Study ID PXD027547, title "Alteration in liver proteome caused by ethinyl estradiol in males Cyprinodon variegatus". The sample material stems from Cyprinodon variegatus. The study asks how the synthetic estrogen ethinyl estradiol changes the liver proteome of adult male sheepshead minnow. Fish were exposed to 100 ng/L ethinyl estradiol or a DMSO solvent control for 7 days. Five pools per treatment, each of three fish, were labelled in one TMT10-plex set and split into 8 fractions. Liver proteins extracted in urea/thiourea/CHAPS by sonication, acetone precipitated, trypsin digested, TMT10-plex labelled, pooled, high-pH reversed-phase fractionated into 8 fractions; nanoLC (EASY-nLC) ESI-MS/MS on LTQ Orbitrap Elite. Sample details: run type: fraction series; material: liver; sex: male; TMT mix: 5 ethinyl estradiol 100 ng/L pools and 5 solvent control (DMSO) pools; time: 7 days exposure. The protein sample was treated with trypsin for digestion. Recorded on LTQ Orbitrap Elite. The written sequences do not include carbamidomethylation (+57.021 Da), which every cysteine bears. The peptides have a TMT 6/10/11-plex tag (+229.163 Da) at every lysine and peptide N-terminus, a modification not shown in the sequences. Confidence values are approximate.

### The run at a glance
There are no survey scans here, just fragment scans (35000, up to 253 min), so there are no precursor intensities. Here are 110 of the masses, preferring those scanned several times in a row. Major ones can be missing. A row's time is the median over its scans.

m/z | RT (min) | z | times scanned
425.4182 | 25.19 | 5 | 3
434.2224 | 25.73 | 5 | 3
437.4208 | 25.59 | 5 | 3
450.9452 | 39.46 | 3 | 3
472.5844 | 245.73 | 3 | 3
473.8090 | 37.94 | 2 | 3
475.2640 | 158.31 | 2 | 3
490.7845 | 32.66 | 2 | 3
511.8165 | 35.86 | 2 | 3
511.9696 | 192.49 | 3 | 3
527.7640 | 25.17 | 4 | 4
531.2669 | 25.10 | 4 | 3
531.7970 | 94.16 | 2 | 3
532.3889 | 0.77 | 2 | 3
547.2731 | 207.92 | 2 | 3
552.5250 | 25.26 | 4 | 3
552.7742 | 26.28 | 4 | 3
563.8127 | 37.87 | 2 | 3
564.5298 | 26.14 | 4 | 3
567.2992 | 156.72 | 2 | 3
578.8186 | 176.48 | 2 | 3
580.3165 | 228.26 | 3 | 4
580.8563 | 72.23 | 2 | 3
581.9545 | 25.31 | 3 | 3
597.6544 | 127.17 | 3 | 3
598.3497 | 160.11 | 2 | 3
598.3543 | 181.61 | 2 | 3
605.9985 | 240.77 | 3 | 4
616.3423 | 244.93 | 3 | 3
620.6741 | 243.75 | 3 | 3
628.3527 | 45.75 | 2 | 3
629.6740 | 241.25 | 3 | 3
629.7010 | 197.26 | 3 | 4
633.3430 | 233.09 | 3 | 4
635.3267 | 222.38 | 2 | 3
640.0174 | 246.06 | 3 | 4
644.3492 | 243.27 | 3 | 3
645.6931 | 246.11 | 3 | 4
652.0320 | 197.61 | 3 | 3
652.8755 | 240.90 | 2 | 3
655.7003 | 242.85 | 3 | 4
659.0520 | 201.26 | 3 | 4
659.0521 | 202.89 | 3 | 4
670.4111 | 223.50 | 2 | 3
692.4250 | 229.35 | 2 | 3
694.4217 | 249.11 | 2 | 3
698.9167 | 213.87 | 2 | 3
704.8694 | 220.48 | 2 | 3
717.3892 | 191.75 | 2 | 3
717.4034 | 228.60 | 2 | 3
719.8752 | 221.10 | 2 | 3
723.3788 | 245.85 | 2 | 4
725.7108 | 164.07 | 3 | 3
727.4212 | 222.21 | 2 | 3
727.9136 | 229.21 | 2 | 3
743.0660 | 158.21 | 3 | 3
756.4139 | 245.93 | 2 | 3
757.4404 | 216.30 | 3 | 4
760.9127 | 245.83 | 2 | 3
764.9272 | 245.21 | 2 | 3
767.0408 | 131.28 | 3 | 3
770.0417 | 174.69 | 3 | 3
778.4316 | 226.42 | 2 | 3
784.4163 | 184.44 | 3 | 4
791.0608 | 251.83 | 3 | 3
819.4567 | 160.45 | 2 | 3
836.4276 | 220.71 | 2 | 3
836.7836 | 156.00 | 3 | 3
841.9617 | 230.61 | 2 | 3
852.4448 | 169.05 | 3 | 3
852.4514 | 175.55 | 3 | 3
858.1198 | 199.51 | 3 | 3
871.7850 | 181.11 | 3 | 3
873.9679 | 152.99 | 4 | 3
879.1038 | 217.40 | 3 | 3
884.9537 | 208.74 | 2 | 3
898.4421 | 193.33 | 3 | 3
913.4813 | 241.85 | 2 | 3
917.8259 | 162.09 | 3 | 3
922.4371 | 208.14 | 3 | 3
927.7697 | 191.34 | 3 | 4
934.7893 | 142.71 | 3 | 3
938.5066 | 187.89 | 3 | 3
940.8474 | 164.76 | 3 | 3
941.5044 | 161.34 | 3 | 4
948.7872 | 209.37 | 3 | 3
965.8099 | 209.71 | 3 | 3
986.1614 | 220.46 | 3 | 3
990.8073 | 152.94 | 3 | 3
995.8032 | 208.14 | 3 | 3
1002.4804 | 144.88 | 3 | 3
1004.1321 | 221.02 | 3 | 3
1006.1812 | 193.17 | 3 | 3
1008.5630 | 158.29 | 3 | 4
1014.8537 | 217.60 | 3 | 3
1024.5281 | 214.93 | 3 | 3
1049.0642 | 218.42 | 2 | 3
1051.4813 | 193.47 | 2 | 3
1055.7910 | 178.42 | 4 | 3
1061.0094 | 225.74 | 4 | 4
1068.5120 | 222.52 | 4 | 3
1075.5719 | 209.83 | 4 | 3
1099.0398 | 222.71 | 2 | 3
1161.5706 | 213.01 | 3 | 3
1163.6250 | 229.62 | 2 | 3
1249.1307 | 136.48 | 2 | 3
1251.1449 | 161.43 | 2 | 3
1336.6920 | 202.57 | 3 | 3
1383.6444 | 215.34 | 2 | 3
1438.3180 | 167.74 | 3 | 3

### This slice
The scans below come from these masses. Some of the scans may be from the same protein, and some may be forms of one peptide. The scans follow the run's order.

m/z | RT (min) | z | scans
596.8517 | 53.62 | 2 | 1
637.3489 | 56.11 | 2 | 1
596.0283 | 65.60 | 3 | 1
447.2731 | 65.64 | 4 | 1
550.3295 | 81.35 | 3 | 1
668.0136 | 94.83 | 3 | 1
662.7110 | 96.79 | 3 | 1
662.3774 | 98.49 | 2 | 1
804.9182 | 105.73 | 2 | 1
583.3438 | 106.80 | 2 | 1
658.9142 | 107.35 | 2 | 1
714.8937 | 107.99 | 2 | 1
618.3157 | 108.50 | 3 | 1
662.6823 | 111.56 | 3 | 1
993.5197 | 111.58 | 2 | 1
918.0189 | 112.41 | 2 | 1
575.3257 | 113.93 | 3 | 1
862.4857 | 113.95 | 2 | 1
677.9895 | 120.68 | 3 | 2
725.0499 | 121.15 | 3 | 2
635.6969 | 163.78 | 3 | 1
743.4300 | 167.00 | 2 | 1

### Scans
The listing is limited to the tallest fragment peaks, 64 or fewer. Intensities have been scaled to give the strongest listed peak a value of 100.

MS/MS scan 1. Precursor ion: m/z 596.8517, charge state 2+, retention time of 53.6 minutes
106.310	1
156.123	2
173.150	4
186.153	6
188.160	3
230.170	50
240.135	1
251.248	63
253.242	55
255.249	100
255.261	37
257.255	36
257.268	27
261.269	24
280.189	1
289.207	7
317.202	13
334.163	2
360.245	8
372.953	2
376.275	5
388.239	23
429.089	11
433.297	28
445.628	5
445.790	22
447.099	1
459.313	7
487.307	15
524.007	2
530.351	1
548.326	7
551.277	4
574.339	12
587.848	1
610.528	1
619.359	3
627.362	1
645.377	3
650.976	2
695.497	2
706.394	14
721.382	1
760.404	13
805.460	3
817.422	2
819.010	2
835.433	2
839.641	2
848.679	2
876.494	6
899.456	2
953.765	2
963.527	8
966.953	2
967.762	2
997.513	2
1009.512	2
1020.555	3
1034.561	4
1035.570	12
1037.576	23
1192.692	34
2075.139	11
Possible sequences:
1) SAVSADGK: near certain
Interpreted peaks: 230.170 (cleaved tag), 1192.692 (precursor), 433.297 (y2), 388.239 (b2), 487.307 (b3), 706.394 (y5), 760.404 (b6), 317.202 (b1), 574.339 (b4), 360.245 (a2), 548.326 (y3), 289.207 (a1), 459.313 (a3), 876.494 (y7), 376.275 (y1), 645.377 (b5), 619.359 (y4), 805.460 (y6), 817.422 (b7), 627.362 (b5-H2O), 587.848 (precursor-H2O^2+)

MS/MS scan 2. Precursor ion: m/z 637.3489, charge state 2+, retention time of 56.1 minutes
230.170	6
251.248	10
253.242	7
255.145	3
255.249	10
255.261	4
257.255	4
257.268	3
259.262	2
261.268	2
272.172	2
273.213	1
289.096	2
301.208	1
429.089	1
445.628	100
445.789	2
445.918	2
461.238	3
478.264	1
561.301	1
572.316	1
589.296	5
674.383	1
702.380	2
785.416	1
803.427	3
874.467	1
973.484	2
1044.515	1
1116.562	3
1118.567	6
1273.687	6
Possible sequences:
1) ACQLTAQPR: very likely
Interpreted peaks: 230.170 (cleaved tag), 1273.687 (precursor), 589.296 (b3), 803.427 (b5), 255.145 (y2-NH3), 461.238 (b2), 702.380 (b4), 272.172 (y2), 973.484 (y8), 301.208 (b1), 874.467 (b6), 561.301 (a3), 273.213 (a1), 785.416 (b5-H2O), 674.383 (a4), 572.316 (y5)

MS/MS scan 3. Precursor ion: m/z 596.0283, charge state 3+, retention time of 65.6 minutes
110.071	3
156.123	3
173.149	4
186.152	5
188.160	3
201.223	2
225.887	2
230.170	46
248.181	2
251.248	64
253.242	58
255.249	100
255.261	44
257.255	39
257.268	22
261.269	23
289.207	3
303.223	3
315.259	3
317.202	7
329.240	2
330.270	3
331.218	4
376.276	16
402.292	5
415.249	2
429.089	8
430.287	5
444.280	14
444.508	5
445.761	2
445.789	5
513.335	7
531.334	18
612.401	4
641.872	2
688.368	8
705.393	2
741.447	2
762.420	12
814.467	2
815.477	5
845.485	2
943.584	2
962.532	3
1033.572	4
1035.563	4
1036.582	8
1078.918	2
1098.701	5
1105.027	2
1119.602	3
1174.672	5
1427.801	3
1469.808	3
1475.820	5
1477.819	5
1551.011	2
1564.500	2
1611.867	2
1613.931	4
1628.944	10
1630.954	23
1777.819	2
Possible sequences:
1) TLEDKEVHK: very likely
Interpreted peaks: 230.170 (cleaved tag), 376.276 (y1), 688.368 (b4), 513.335 (y2), 1174.672 (b6), 1098.701 (y5), 331.218 (b1), 612.401 (y3), 303.223 (a1), 110.071 (immonium H), 741.447 (y4)

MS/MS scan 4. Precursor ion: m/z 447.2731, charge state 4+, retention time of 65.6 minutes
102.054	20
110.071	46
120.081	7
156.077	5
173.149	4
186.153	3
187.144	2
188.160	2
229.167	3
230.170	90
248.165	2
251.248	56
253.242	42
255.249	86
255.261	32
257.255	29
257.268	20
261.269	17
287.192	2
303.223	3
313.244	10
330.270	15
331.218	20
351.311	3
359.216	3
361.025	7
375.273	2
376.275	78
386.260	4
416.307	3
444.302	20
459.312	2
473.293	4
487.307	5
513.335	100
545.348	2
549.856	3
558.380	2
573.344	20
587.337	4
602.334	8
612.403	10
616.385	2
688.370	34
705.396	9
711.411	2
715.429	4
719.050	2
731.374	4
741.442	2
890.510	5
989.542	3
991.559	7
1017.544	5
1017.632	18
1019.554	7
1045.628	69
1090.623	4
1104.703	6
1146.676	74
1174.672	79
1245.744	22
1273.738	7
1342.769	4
The same neutral mass as scan 3, at another charge and at about the same time. The peaks in common include scan 3's b1, b4, b6, y1, y2, y3 and y4.
Possible sequences:
1) TLEDKEVHK: near certain
Interpreted peaks: 513.335 (y2), 230.170 (cleaved tag), 1174.672 (b6), 376.275 (y1), 1146.676 (a6), 1045.628 (b5), 110.071 (immonium H), 688.370 (b4), 1245.744 (a7), 444.302 (b2), 331.218 (b1), 102.054 (immonium E), 573.344 (b3), 1017.632 (a5), 612.403 (y3), 602.334 (int. EDK), 1273.738 (b7), 487.307 (int. KE), 473.293 (int. DK), 731.374 (int. EDKE), 1342.769 (y7), 303.223 (a1), 549.856 (y5^2+), 416.307 (a2), 459.312 (int. KE-CO), 545.348 (a3), 741.442 (y4)

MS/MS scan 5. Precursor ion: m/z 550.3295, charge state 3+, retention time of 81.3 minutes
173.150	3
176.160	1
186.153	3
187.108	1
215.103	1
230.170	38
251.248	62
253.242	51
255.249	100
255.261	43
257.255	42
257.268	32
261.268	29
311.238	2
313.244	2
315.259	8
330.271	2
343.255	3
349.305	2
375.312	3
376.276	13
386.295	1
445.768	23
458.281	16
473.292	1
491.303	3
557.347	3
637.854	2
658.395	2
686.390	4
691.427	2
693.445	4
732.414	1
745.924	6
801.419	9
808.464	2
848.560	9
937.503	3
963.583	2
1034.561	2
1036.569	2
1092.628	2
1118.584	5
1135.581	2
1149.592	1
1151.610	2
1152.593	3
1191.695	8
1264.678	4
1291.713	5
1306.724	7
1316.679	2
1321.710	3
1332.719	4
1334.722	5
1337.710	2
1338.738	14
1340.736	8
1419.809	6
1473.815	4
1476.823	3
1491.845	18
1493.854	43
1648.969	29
Possible sequences:
1) LDVEDKDK: very likely
Interpreted peaks: 230.170 (cleaved tag), 1648.969 (precursor), 458.281 (b2), 376.276 (y1), 801.419 (b5), 848.560 (y3), 1191.695 (y6), 315.259 (a1), 1306.724 (y7), 686.390 (b4), 343.255 (b1), 491.303 (y2), 557.347 (b3), 1092.628 (y5), 963.583 (y4), 658.395 (a4), 473.292 (y2-H2O)

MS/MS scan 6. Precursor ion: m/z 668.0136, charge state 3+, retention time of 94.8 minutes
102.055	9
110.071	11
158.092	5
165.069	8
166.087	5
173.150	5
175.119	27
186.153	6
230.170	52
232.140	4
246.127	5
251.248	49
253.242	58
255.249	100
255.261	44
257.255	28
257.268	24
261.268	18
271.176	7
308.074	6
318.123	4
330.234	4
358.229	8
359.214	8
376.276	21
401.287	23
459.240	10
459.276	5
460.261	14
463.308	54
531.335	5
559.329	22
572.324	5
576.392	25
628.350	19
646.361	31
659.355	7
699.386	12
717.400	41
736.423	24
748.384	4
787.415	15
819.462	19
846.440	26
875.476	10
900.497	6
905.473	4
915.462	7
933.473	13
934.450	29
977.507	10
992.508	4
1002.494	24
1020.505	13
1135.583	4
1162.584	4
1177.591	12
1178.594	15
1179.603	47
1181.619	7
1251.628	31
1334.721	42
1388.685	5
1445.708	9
Possible sequences:
1) ETVSAESSVM[Oxidation]CLSK: near certain
Interpreted peaks: 463.308 (y2), 230.170 (cleaved tag), 717.400 (b5), 646.361 (b4), 846.440 (b6), 576.392 (y3), 736.423 (y4), 1002.494 (b8-H2O), 559.329 (b3), 376.276 (y1), 628.350 (b4-H2O), 819.462 (y5-CH4SO), 460.261 (b2), 933.473 (b7), 1020.505 (b8), 699.386 (b5-H2O), 102.055 (immonium E), 359.214 (b1), 915.462 (b7-H2O), 531.335 (a3), 992.508 (a8), 905.473 (a7)

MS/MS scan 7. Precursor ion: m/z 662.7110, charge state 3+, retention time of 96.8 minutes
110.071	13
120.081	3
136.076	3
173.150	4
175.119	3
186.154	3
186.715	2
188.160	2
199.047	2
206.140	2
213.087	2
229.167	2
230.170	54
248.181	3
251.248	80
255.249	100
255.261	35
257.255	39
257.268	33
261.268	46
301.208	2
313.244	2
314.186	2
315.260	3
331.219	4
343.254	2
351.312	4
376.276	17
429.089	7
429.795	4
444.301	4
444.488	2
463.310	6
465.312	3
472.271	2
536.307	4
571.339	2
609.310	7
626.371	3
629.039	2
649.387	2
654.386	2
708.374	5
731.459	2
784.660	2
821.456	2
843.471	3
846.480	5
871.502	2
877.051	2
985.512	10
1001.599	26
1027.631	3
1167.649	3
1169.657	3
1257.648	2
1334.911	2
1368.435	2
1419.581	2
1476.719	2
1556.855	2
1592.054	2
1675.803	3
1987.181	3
Possible sequences:
1) AEKVDPDFYSK: very likely
Interpreted peaks: 230.170 (cleaved tag), 1001.599 (b5), 376.276 (y1), 985.512 (y6), 463.310 (y2), 843.471 (y10^2+), 626.371 (y3), 136.076 (immonium Y), 120.081 (immonium F), 301.208 (b1), 1556.855 (y9)

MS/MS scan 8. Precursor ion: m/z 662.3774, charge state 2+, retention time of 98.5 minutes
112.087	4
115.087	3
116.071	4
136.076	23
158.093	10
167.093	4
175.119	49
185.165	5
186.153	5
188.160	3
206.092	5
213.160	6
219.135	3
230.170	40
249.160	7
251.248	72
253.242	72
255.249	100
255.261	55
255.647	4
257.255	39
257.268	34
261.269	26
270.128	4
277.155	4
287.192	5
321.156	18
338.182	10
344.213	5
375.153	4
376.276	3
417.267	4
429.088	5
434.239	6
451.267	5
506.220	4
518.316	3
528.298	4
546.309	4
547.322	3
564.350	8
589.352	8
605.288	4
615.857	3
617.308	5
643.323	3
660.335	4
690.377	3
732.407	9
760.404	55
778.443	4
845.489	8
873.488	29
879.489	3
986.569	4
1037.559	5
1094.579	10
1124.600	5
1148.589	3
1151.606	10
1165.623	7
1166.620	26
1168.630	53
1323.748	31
Possible sequences:
1) GGTTDVLLYR: near certain
Interpreted peaks: 760.404 (b6), 175.119 (y1), 230.170 (cleaved tag), 1323.748 (precursor), 873.488 (b7), 136.076 (immonium Y), 321.156 (y2-NH3), 158.093 (y1-NH3), 338.182 (y2), 732.407 (a6), 564.350 (y4), 845.489 (a7), 434.239 (y3-NH3), 344.213 (b2), 1037.559 (y9), 451.267 (y3), 287.192 (b1), 986.569 (b8), 778.443 (y6), 546.309 (b4), 375.153 (int. GTTD), 112.087 (immonium R-NH3), 417.267 (a3), 528.298 (b4-H2O), 643.323 (b5-H2O), 879.489 (y7), 518.316 (a4), 547.322 (y4-NH3)

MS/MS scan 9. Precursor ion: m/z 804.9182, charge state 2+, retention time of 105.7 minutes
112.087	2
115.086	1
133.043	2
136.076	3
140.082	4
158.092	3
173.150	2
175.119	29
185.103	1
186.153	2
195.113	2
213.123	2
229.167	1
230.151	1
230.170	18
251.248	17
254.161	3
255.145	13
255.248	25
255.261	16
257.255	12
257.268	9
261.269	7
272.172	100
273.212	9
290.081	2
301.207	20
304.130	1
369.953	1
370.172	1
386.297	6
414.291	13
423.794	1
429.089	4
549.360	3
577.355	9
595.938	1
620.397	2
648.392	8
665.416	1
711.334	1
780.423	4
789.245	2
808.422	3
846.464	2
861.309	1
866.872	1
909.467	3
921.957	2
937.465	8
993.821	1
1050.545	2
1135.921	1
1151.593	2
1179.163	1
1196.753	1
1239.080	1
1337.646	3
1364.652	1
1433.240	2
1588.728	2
Possible sequences:
1) ALYACELTADPR: near certain
Interpreted peaks: 272.172 (y2), 175.119 (y1), 301.207 (b1), 230.170 (cleaved tag), 414.291 (b2), 255.145 (y2-NH3), 577.355 (b3), 273.212 (a1), 937.465 (b6), 648.392 (b4), 386.297 (a2), 780.423 (a5), 254.161 (y2-H2O), 158.092 (y1-NH3), 549.360 (a3), 136.076 (immonium Y), 808.422 (b5), 909.467 (a6), 1050.545 (b7), 290.081 (int. CE), 1151.593 (b8), 133.043 (immonium C(cam)), 620.397 (a4), 112.087 (immonium R-NH3), 370.172 (y3-NH3)

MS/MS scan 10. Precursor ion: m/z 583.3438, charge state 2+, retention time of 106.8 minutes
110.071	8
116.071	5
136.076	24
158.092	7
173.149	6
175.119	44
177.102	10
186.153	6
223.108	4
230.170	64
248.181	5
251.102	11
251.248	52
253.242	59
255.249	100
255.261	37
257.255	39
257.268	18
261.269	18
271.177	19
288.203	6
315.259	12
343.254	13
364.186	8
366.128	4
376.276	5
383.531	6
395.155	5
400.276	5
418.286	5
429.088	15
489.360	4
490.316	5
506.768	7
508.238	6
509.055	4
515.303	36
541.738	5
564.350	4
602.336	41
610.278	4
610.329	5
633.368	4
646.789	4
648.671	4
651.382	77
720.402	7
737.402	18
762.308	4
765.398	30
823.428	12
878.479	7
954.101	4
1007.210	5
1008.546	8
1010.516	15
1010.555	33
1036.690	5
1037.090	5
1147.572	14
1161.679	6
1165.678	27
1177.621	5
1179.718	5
Possible sequences:
1) IGN[Deamidated]SYIIR: near certain
Interpreted peaks: 651.382 (y5), 230.170 (cleaved tag), 175.119 (y1), 602.336 (b4), 515.303 (b3), 765.398 (b5), 1165.678 (precursor), 136.076 (immonium Y), 271.177 (y2-NH3), 737.402 (a5), 343.254 (b1), 315.259 (a1), 823.428 (y7), 364.186 (int. SYI), 878.479 (b6), 158.092 (y1-NH3), 288.203 (y2), 400.276 (b2), 366.128 (int. N[Deamidated]SY), 633.368 (y5-H2O), 564.350 (y4)

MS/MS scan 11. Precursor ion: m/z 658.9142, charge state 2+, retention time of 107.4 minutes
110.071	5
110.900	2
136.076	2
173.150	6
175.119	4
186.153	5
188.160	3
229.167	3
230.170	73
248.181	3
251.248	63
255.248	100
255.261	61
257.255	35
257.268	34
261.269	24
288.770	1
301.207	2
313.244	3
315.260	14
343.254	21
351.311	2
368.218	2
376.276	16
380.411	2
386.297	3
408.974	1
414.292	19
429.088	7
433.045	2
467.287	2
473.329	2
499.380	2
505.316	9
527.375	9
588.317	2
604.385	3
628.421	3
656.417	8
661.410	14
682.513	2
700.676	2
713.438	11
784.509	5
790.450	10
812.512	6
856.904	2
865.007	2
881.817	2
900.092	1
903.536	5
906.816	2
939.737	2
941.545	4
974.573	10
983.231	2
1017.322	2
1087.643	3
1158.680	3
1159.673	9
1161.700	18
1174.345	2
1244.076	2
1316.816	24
Possible sequences:
1) LALEGVEK: near certain
Interpreted peaks: 230.170 (cleaved tag), 1316.816 (precursor), 343.254 (b1), 414.292 (b2), 376.276 (y1), 315.260 (a1), 661.410 (y4), 713.438 (b5), 790.450 (y5), 974.573 (y7), 505.316 (y2), 527.375 (b3), 656.417 (b4), 812.512 (b6), 903.536 (y6), 784.509 (a6), 941.545 (b7), 628.421 (a4), 386.297 (a2), 604.385 (y3), 499.380 (a3)

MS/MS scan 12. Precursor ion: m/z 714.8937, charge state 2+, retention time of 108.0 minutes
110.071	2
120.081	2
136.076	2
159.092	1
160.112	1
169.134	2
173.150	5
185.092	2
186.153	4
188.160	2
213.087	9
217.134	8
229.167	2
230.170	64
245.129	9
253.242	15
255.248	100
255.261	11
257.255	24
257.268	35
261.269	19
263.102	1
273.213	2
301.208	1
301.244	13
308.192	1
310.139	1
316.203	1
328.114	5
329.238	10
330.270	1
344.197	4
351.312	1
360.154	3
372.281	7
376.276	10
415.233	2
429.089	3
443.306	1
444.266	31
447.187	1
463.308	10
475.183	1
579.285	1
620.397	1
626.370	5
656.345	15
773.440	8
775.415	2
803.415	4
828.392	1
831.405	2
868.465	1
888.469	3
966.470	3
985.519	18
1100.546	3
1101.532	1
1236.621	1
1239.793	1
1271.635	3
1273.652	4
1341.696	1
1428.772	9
Against scan 7, the neutral mass is about 557.34 Da lighter. Recurring here: that scan's y1, y2, y3 and y6. Shifted by that mass: that scan's b5 to 444.266 (b2 here).
Possible sequences:
1) VDPDFYSK: near certain
Interpreted peaks: 230.170 (cleaved tag), 444.266 (b2), 985.519 (y6), 656.345 (b4), 301.244 (a1), 376.276 (y1), 329.238 (b1), 463.308 (y2), 1428.772 (precursor), 773.440 (y4), 626.370 (y3), 328.114 (int. DPD), 803.415 (b5), 966.470 (b6), 1100.546 (y7), 360.154 (int. PDF), 888.469 (y5), 775.415 (a5), 120.081 (immonium F), 136.076 (immonium Y), 475.183 (int. DPDF)

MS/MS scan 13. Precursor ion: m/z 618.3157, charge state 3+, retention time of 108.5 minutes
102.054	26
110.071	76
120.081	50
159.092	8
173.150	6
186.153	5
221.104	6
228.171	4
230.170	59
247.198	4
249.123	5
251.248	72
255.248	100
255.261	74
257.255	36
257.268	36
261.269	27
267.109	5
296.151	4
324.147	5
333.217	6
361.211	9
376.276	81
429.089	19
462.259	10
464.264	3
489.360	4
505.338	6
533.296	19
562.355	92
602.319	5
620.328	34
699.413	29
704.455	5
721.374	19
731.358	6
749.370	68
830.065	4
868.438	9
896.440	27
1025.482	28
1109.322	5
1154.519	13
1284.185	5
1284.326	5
Possible sequences:
1) MTASEFEEHWK: near certain
Interpreted peaks: 562.355 (y2), 376.276 (y1), 110.071 (immonium H), 749.370 (b5), 230.170 (cleaved tag), 120.081 (immonium F), 620.328 (b4), 699.413 (y3), 1025.482 (b7), 896.440 (b6), 102.054 (immonium E), 721.374 (a5), 533.296 (b3), 1154.519 (b8), 462.259 (b2), 868.438 (a6), 361.211 (b1), 159.092 (immonium W), 731.358 (b5-H2O), 333.217 (a1), 324.147 (int. HW), 602.319 (b4-H2O), 267.109 (int. EH), 296.151 (int. HW-CO)

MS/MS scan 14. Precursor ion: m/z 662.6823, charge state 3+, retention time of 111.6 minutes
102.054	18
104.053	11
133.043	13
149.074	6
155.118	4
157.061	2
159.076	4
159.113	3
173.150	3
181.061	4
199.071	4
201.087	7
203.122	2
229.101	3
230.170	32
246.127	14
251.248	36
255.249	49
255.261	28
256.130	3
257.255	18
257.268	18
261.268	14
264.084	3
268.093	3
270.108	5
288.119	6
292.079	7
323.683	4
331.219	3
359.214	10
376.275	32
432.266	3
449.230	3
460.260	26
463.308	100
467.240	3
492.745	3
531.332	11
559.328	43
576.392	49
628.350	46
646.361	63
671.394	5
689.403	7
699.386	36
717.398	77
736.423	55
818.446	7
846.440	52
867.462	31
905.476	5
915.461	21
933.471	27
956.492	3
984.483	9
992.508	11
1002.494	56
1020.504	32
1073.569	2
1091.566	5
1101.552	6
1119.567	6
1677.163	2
Relative to scan 6, this peptide measures about 15.99 Da lighter. Shared peaks include that scan's b5, b6, b7, b8, y1, y2, y3 and y4.
Possible sequences:
1) ETVSAESSVMCLSK: near certain
Interpreted peaks: 463.308 (y2), 717.398 (b5), 646.361 (b4), 1002.494 (b8-H2O), 736.423 (y4), 846.440 (b6), 576.392 (y3), 628.350 (b4-H2O), 559.328 (b3), 699.386 (b5-H2O), 1020.504 (b8), 376.275 (y1), 230.170 (cleaved tag), 867.462 (y5), 933.471 (b7), 460.260 (b2), 915.461 (b7-H2O), 102.054 (immonium E), 133.043 (immonium C(cam)), 104.053 (immonium M), 992.508 (a8), 531.332 (a3), 359.214 (b1), 292.079 (int. MC), 818.446 (a6), 689.403 (a5), 201.087 (int. AE), 1119.567 (b9), 288.119 (int. SAE), 1101.552 (b9-H2O), 270.108 (int. SAE-H2O), 905.476 (a7), 159.076 (int. SA), 264.084 (int. MC-CO), 331.219 (a1), 432.266 (a2)

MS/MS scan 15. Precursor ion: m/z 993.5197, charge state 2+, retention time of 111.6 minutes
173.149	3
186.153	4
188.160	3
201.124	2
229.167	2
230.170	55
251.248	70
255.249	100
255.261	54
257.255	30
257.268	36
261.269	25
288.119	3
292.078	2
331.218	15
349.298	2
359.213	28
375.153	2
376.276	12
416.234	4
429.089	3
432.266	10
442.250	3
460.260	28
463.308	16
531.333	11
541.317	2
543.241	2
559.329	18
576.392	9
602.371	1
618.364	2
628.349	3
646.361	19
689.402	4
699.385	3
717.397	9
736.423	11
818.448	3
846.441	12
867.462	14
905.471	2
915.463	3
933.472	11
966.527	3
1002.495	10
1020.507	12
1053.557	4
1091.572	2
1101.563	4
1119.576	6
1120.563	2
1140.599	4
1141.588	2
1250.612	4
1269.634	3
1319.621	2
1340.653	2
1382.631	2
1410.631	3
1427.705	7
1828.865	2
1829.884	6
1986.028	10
Same neutral mass as scan 14, at another charge and at about the same time. The peaks in common include scan 14's b7, b8, b9, y1, y2, y3, y4 and y5.
Possible sequences:
1) ETVSAESSVMCLSK: near certain
Interpreted peaks: 230.170 (cleaved tag), 460.260 (b2), 359.213 (b1), 646.361 (b4), 559.329 (b3), 463.308 (y2), 331.218 (a1), 867.462 (y5), 376.276 (y1), 1020.507 (b8), 846.441 (b6), 531.333 (a3), 736.423 (y4), 933.472 (b7), 432.266 (a2), 1986.028 (precursor), 1002.495 (b8-H2O), 717.397 (b5), 576.392 (y3), 1427.705 (y11), 1119.576 (b9), 1140.599 (y8), 689.402 (a5), 1101.563 (b9-H2O), 1250.612 (b10), 1053.557 (y7), 699.385 (b5-H2O), 628.349 (b4-H2O), 288.119 (int. SAE), 442.250 (b2-H2O), 818.448 (a6), 966.527 (y6), 915.463 (b7-H2O), 1269.634 (y9), 1410.631 (b11), 618.364 (a4), 905.471 (a7), 541.317 (b3-H2O), 1091.572 (a9), 201.124 (int. TV), 292.078 (int. MC), 375.153 (int. SAES)

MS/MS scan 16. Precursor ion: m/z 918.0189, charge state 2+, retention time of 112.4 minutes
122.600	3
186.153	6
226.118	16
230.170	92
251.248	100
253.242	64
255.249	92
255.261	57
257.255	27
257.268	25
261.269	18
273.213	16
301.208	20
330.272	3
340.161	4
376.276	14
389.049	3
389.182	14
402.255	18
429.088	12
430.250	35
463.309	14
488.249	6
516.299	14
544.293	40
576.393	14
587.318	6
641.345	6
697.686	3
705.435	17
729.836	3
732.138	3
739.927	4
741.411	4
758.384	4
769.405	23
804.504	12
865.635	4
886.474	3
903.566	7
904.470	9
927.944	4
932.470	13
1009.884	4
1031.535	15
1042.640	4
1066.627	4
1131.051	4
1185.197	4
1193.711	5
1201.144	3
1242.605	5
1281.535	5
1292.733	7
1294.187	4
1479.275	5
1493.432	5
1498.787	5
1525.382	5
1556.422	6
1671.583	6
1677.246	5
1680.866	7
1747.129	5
Possible sequences:
1) AENPQYVVELSK: near certain
Interpreted peaks: 230.170 (cleaved tag), 544.293 (b3), 430.250 (b2), 769.405 (b5), 301.208 (b1), 402.255 (a2), 705.435 (y4), 273.213 (a1), 1031.535 (b7), 463.309 (y2), 576.393 (y3), 516.299 (a3), 376.276 (y1), 389.182 (int. PQY), 932.470 (b6), 804.504 (y5), 904.470 (a6), 903.566 (y6), 488.249 (int. PQYV), 641.345 (b4), 587.318 (int. PQYVV), 1066.627 (y7), 340.161 (int. NPQ), 741.411 (a5)

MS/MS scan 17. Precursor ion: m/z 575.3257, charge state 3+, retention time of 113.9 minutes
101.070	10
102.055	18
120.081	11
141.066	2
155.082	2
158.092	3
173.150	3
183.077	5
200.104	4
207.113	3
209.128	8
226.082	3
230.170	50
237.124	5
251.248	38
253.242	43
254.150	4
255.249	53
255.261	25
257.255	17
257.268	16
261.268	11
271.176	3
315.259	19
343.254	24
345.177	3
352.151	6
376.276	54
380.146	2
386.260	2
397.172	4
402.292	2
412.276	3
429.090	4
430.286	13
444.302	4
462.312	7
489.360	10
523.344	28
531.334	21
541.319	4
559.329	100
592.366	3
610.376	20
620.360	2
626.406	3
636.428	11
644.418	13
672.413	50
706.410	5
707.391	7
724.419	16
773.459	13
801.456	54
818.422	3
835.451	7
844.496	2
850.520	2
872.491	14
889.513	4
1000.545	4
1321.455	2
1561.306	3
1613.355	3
Possible sequences:
1) LSEIEAQNSFK: near certain
Interpreted peaks: 559.329 (b3), 376.276 (y1), 801.456 (b5), 230.170 (cleaved tag), 672.413 (b4), 523.344 (y2), 343.254 (b1), 531.334 (a3), 610.376 (y3), 315.259 (a1), 102.055 (immonium E), 724.419 (y4), 872.491 (b6), 773.459 (a5), 430.286 (b2), 644.418 (a4), 120.081 (immonium F), 101.070 (immonium Q), 835.451 (y5-NH3), 707.391 (y4-NH3), 706.410 (y4-H2O), 541.319 (b3-H2O), 200.104 (int. AQ), 1000.545 (b7), 592.366 (y3-H2O), 412.276 (b2-H2O), 402.292 (a2), 844.496 (a6)

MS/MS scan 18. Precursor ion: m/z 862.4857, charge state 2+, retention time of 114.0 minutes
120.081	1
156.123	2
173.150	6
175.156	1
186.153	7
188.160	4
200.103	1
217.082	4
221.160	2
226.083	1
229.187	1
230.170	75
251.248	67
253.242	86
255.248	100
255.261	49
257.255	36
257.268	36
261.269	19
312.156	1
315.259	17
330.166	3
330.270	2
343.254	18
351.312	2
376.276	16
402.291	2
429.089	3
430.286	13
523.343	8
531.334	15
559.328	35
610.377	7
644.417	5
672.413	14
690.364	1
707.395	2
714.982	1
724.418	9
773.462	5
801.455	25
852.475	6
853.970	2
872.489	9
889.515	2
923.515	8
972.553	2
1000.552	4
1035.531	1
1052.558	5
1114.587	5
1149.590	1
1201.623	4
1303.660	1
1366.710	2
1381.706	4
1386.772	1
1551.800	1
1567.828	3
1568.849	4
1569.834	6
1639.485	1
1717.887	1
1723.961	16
The same neutral mass as scan 17, in a different charge state and at about the same time. The peaks in common include that scan's b4, b5, b6, b7, y1, y2, y3 and y4.
Possible sequences:
1) LSEIEAQNSFK: near certain
Interpreted peaks: 230.170 (cleaved tag), 559.328 (b3), 801.455 (b5), 343.254 (b1), 315.259 (a1), 1723.961 (precursor), 376.276 (y1), 531.334 (a3), 672.413 (b4), 430.286 (b2), 872.489 (b6), 724.418 (y4), 523.343 (y2), 923.515 (y6), 610.377 (y3), 852.475 (y5), 1114.587 (b8), 773.462 (a5), 644.417 (a4), 1052.558 (y7), 1381.706 (y10), 1201.623 (b9), 1000.552 (b7), 330.166 (int. SEI), 972.553 (a7), 402.291 (a2), 853.970 (precursor-NH3^2+), 707.395 (y4-NH3), 120.081 (immonium F), 1035.531 (y7-NH3), 312.156 (int. SEI-H2O)

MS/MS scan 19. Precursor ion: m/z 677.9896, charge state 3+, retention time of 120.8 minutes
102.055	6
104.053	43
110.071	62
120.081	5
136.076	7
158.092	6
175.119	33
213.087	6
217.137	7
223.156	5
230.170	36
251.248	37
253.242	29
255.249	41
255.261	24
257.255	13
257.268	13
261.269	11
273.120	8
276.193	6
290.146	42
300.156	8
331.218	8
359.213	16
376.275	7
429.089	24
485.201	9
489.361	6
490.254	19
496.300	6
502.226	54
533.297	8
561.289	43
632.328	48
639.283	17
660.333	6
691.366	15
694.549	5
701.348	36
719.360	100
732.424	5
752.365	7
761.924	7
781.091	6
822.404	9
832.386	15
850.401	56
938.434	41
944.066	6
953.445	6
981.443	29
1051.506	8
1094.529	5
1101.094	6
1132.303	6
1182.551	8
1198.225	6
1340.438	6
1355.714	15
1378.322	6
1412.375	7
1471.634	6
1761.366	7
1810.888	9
Possible sequences:
1) EMAASMMIGELHPDDR: near certain
Interpreted peaks: 719.360 (b5), 110.071 (immonium H), 850.401 (b6), 502.226 (y4), 632.328 (b4), 104.053 (immonium M), 561.289 (b3), 290.146 (y2), 938.434 (y8), 701.348 (b5-H2O), 230.170 (cleaved tag), 175.119 (y1), 981.443 (b7), 490.254 (b2), 639.283 (y5), 359.213 (b1), 691.366 (a5), 832.386 (b6-H2O), 485.201 (y4-NH3), 822.404 (a6), 1051.506 (y9), 331.218 (a1), 1182.551 (y10), 273.120 (y2-NH3), 300.156 (int. IGE), 533.297 (a3), 752.365 (y6), 102.055 (immonium E), 213.087 (int. PD), 158.092 (y1-NH3), 953.445 (a7), 1094.529 (b8)

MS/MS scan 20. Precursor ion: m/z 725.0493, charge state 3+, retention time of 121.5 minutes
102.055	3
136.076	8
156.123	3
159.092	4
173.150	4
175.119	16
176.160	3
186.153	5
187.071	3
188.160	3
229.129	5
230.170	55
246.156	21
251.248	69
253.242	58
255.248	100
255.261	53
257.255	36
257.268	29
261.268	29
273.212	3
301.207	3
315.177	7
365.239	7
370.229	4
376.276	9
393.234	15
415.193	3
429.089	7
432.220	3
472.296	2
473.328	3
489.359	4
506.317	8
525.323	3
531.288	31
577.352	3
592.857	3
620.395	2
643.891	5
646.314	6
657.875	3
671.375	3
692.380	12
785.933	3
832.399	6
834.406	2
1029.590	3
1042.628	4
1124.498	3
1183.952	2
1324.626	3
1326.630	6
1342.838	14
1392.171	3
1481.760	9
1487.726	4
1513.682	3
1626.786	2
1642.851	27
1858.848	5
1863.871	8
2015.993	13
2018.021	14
Possible sequences:
1) YLADKYEWDVGEAR: near certain
Interpreted peaks: 230.170 (cleaved tag), 531.288 (y5), 1642.851 (b9), 246.156 (y2), 175.119 (y1), 393.234 (b1), 692.380 (b4), 1481.760 (y10), 136.076 (immonium Y), 506.317 (b2), 365.239 (a1), 646.314 (y6), 832.399 (y7), 229.129 (y2-NH3), 159.092 (immonium W), 671.375 (b7^2+), 577.352 (b3), 525.323 (b5^2+), 102.055 (immonium E), 432.220 (y4), 1124.498 (y9), 415.193 (y4-NH3), 834.406 (y12^2+)

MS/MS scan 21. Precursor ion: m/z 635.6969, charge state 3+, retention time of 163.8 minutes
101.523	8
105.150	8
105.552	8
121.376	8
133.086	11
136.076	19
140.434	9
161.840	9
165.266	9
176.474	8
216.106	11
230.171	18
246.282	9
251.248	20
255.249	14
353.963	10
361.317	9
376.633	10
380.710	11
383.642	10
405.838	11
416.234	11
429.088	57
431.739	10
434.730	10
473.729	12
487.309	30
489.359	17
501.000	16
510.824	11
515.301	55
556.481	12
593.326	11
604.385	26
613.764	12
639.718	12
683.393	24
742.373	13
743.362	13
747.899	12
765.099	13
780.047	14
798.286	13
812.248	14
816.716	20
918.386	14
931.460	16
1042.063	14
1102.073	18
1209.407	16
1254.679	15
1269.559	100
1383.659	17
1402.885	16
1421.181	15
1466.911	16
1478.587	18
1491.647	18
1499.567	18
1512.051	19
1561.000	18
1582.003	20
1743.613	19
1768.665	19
Possible sequences:
1) EGVPALDNYLDKL: very likely
Interpreted peaks: 515.301 (b3), 487.309 (a3), 604.385 (y3), 683.393 (b5), 136.076 (immonium Y), 230.171 (cleaved tag), 489.359 (y2), 416.234 (b2)

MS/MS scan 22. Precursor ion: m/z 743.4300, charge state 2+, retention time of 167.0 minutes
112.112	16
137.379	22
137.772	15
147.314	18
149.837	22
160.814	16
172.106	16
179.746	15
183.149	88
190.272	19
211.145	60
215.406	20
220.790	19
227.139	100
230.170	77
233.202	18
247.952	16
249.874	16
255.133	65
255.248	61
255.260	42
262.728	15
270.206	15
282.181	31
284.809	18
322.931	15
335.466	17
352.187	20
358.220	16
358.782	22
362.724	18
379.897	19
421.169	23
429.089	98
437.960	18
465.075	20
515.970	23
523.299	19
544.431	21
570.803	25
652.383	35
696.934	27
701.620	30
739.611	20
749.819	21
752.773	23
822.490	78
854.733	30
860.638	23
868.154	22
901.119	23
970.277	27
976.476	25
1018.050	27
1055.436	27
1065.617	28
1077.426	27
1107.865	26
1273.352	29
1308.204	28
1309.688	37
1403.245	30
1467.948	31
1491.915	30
Possible sequences: no reliable match

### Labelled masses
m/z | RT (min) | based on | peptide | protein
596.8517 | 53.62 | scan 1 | SAVSADGK | Eukaryotic translation elongation factor 2 (A0A3Q2CGD0)
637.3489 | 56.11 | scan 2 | ACQLTAQPR | a variant or close relative of Eukaryotic translation elongation factor 2 (A0A3Q2CGD0)
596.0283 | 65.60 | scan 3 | TLEDKEVHK | Regulator of microtubule dynamics protein 1 (A0A3Q2DIT2)
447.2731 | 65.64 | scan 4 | TLEDKEVHK | Regulator of microtubule dynamics protein 1 (A0A3Q2DIT2)
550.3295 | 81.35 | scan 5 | LDVEDKDK | Eukaryotic translation elongation factor 2 (A0A3Q2CGD0)
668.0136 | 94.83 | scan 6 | ETVSAESSVM[Oxidation]CLSK | Eukaryotic translation elongation factor 2 (A0A3Q2CGD0)
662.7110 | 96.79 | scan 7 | AEKVDPDFYSK | Regulator of microtubule dynamics protein 1 (A0A3Q2DIT2)
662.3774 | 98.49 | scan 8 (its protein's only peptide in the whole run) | GGTTDVLLYR | Cytochrome c oxidase subunit 7A1, mitochondrial (A0A3Q2FM07) (rests on one peptide)
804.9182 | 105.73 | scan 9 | ALYACELTADPR | Eukaryotic translation elongation factor 2 (A0A3Q2CGD0)
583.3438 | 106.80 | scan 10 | IGN[Deamidated]SYIIR | Regulator of microtubule dynamics protein 1 (A0A3Q2DIT2)
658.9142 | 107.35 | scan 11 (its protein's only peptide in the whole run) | LALEGVEK | Microtubule-associated protein RP/EB family member 1 (A0A3Q2DUZ2) (rests on one peptide)
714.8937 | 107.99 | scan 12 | VDPDFYSK | Regulator of microtubule dynamics protein 1 (A0A3Q2DIT2)
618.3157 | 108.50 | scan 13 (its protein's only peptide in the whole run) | MTASEFEEHWK | Histamine N-methyltransferase (A0A3Q2DD94) (rests on one peptide)
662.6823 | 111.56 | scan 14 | ETVSAESSVMCLSK | Eukaryotic translation elongation factor 2 (A0A3Q2CGD0)
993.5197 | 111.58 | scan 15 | ETVSAESSVMCLSK | Eukaryotic translation elongation factor 2 (A0A3Q2CGD0)
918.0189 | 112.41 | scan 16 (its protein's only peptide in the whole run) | AENPQYVVELSK | Alpha glucosidase 2 (A0A3Q2D1K1) (rests on one peptide)
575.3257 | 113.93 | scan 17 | LSEIEAQNSFK | Cytochrome b5 (A0A3Q2CMW9)
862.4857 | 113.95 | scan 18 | LSEIEAQNSFK | Cytochrome b5 (A0A3Q2CMW9)
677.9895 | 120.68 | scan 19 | EMAASMMIGELHPDDR | Cytochrome b5 (A0A3Q2CMW9)
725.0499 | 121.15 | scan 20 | YLADKYEWDVGEAR | Eukaryotic translation elongation factor 2 (A0A3Q2CGD0)
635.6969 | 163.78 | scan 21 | EGVPALDNYLDKL | Eukaryotic translation elongation factor 2 (A0A3Q2CGD0)
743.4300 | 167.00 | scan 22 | unknown | -

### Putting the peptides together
- Scans 1, 2, 5, 6, 9, 14, 15, 20 and 21: 7 peptides of Eukaryotic translation elongation factor 2 (A0A3Q2CGD0) or of its close relatives.
- Scans 3, 4, 7, 10 and 12: 4 peptides of Regulator of microtubule dynamics protein 1 (A0A3Q2DIT2). These scans cover residues 182-189, 249-259 and 291-299 of its 308 residues.
- Scans 17, 18 and 19: 2 peptides of Cytochrome b5 (A0A3Q2CMW9). These scans cover residues 17-27 and 77-92 of its 137 residues.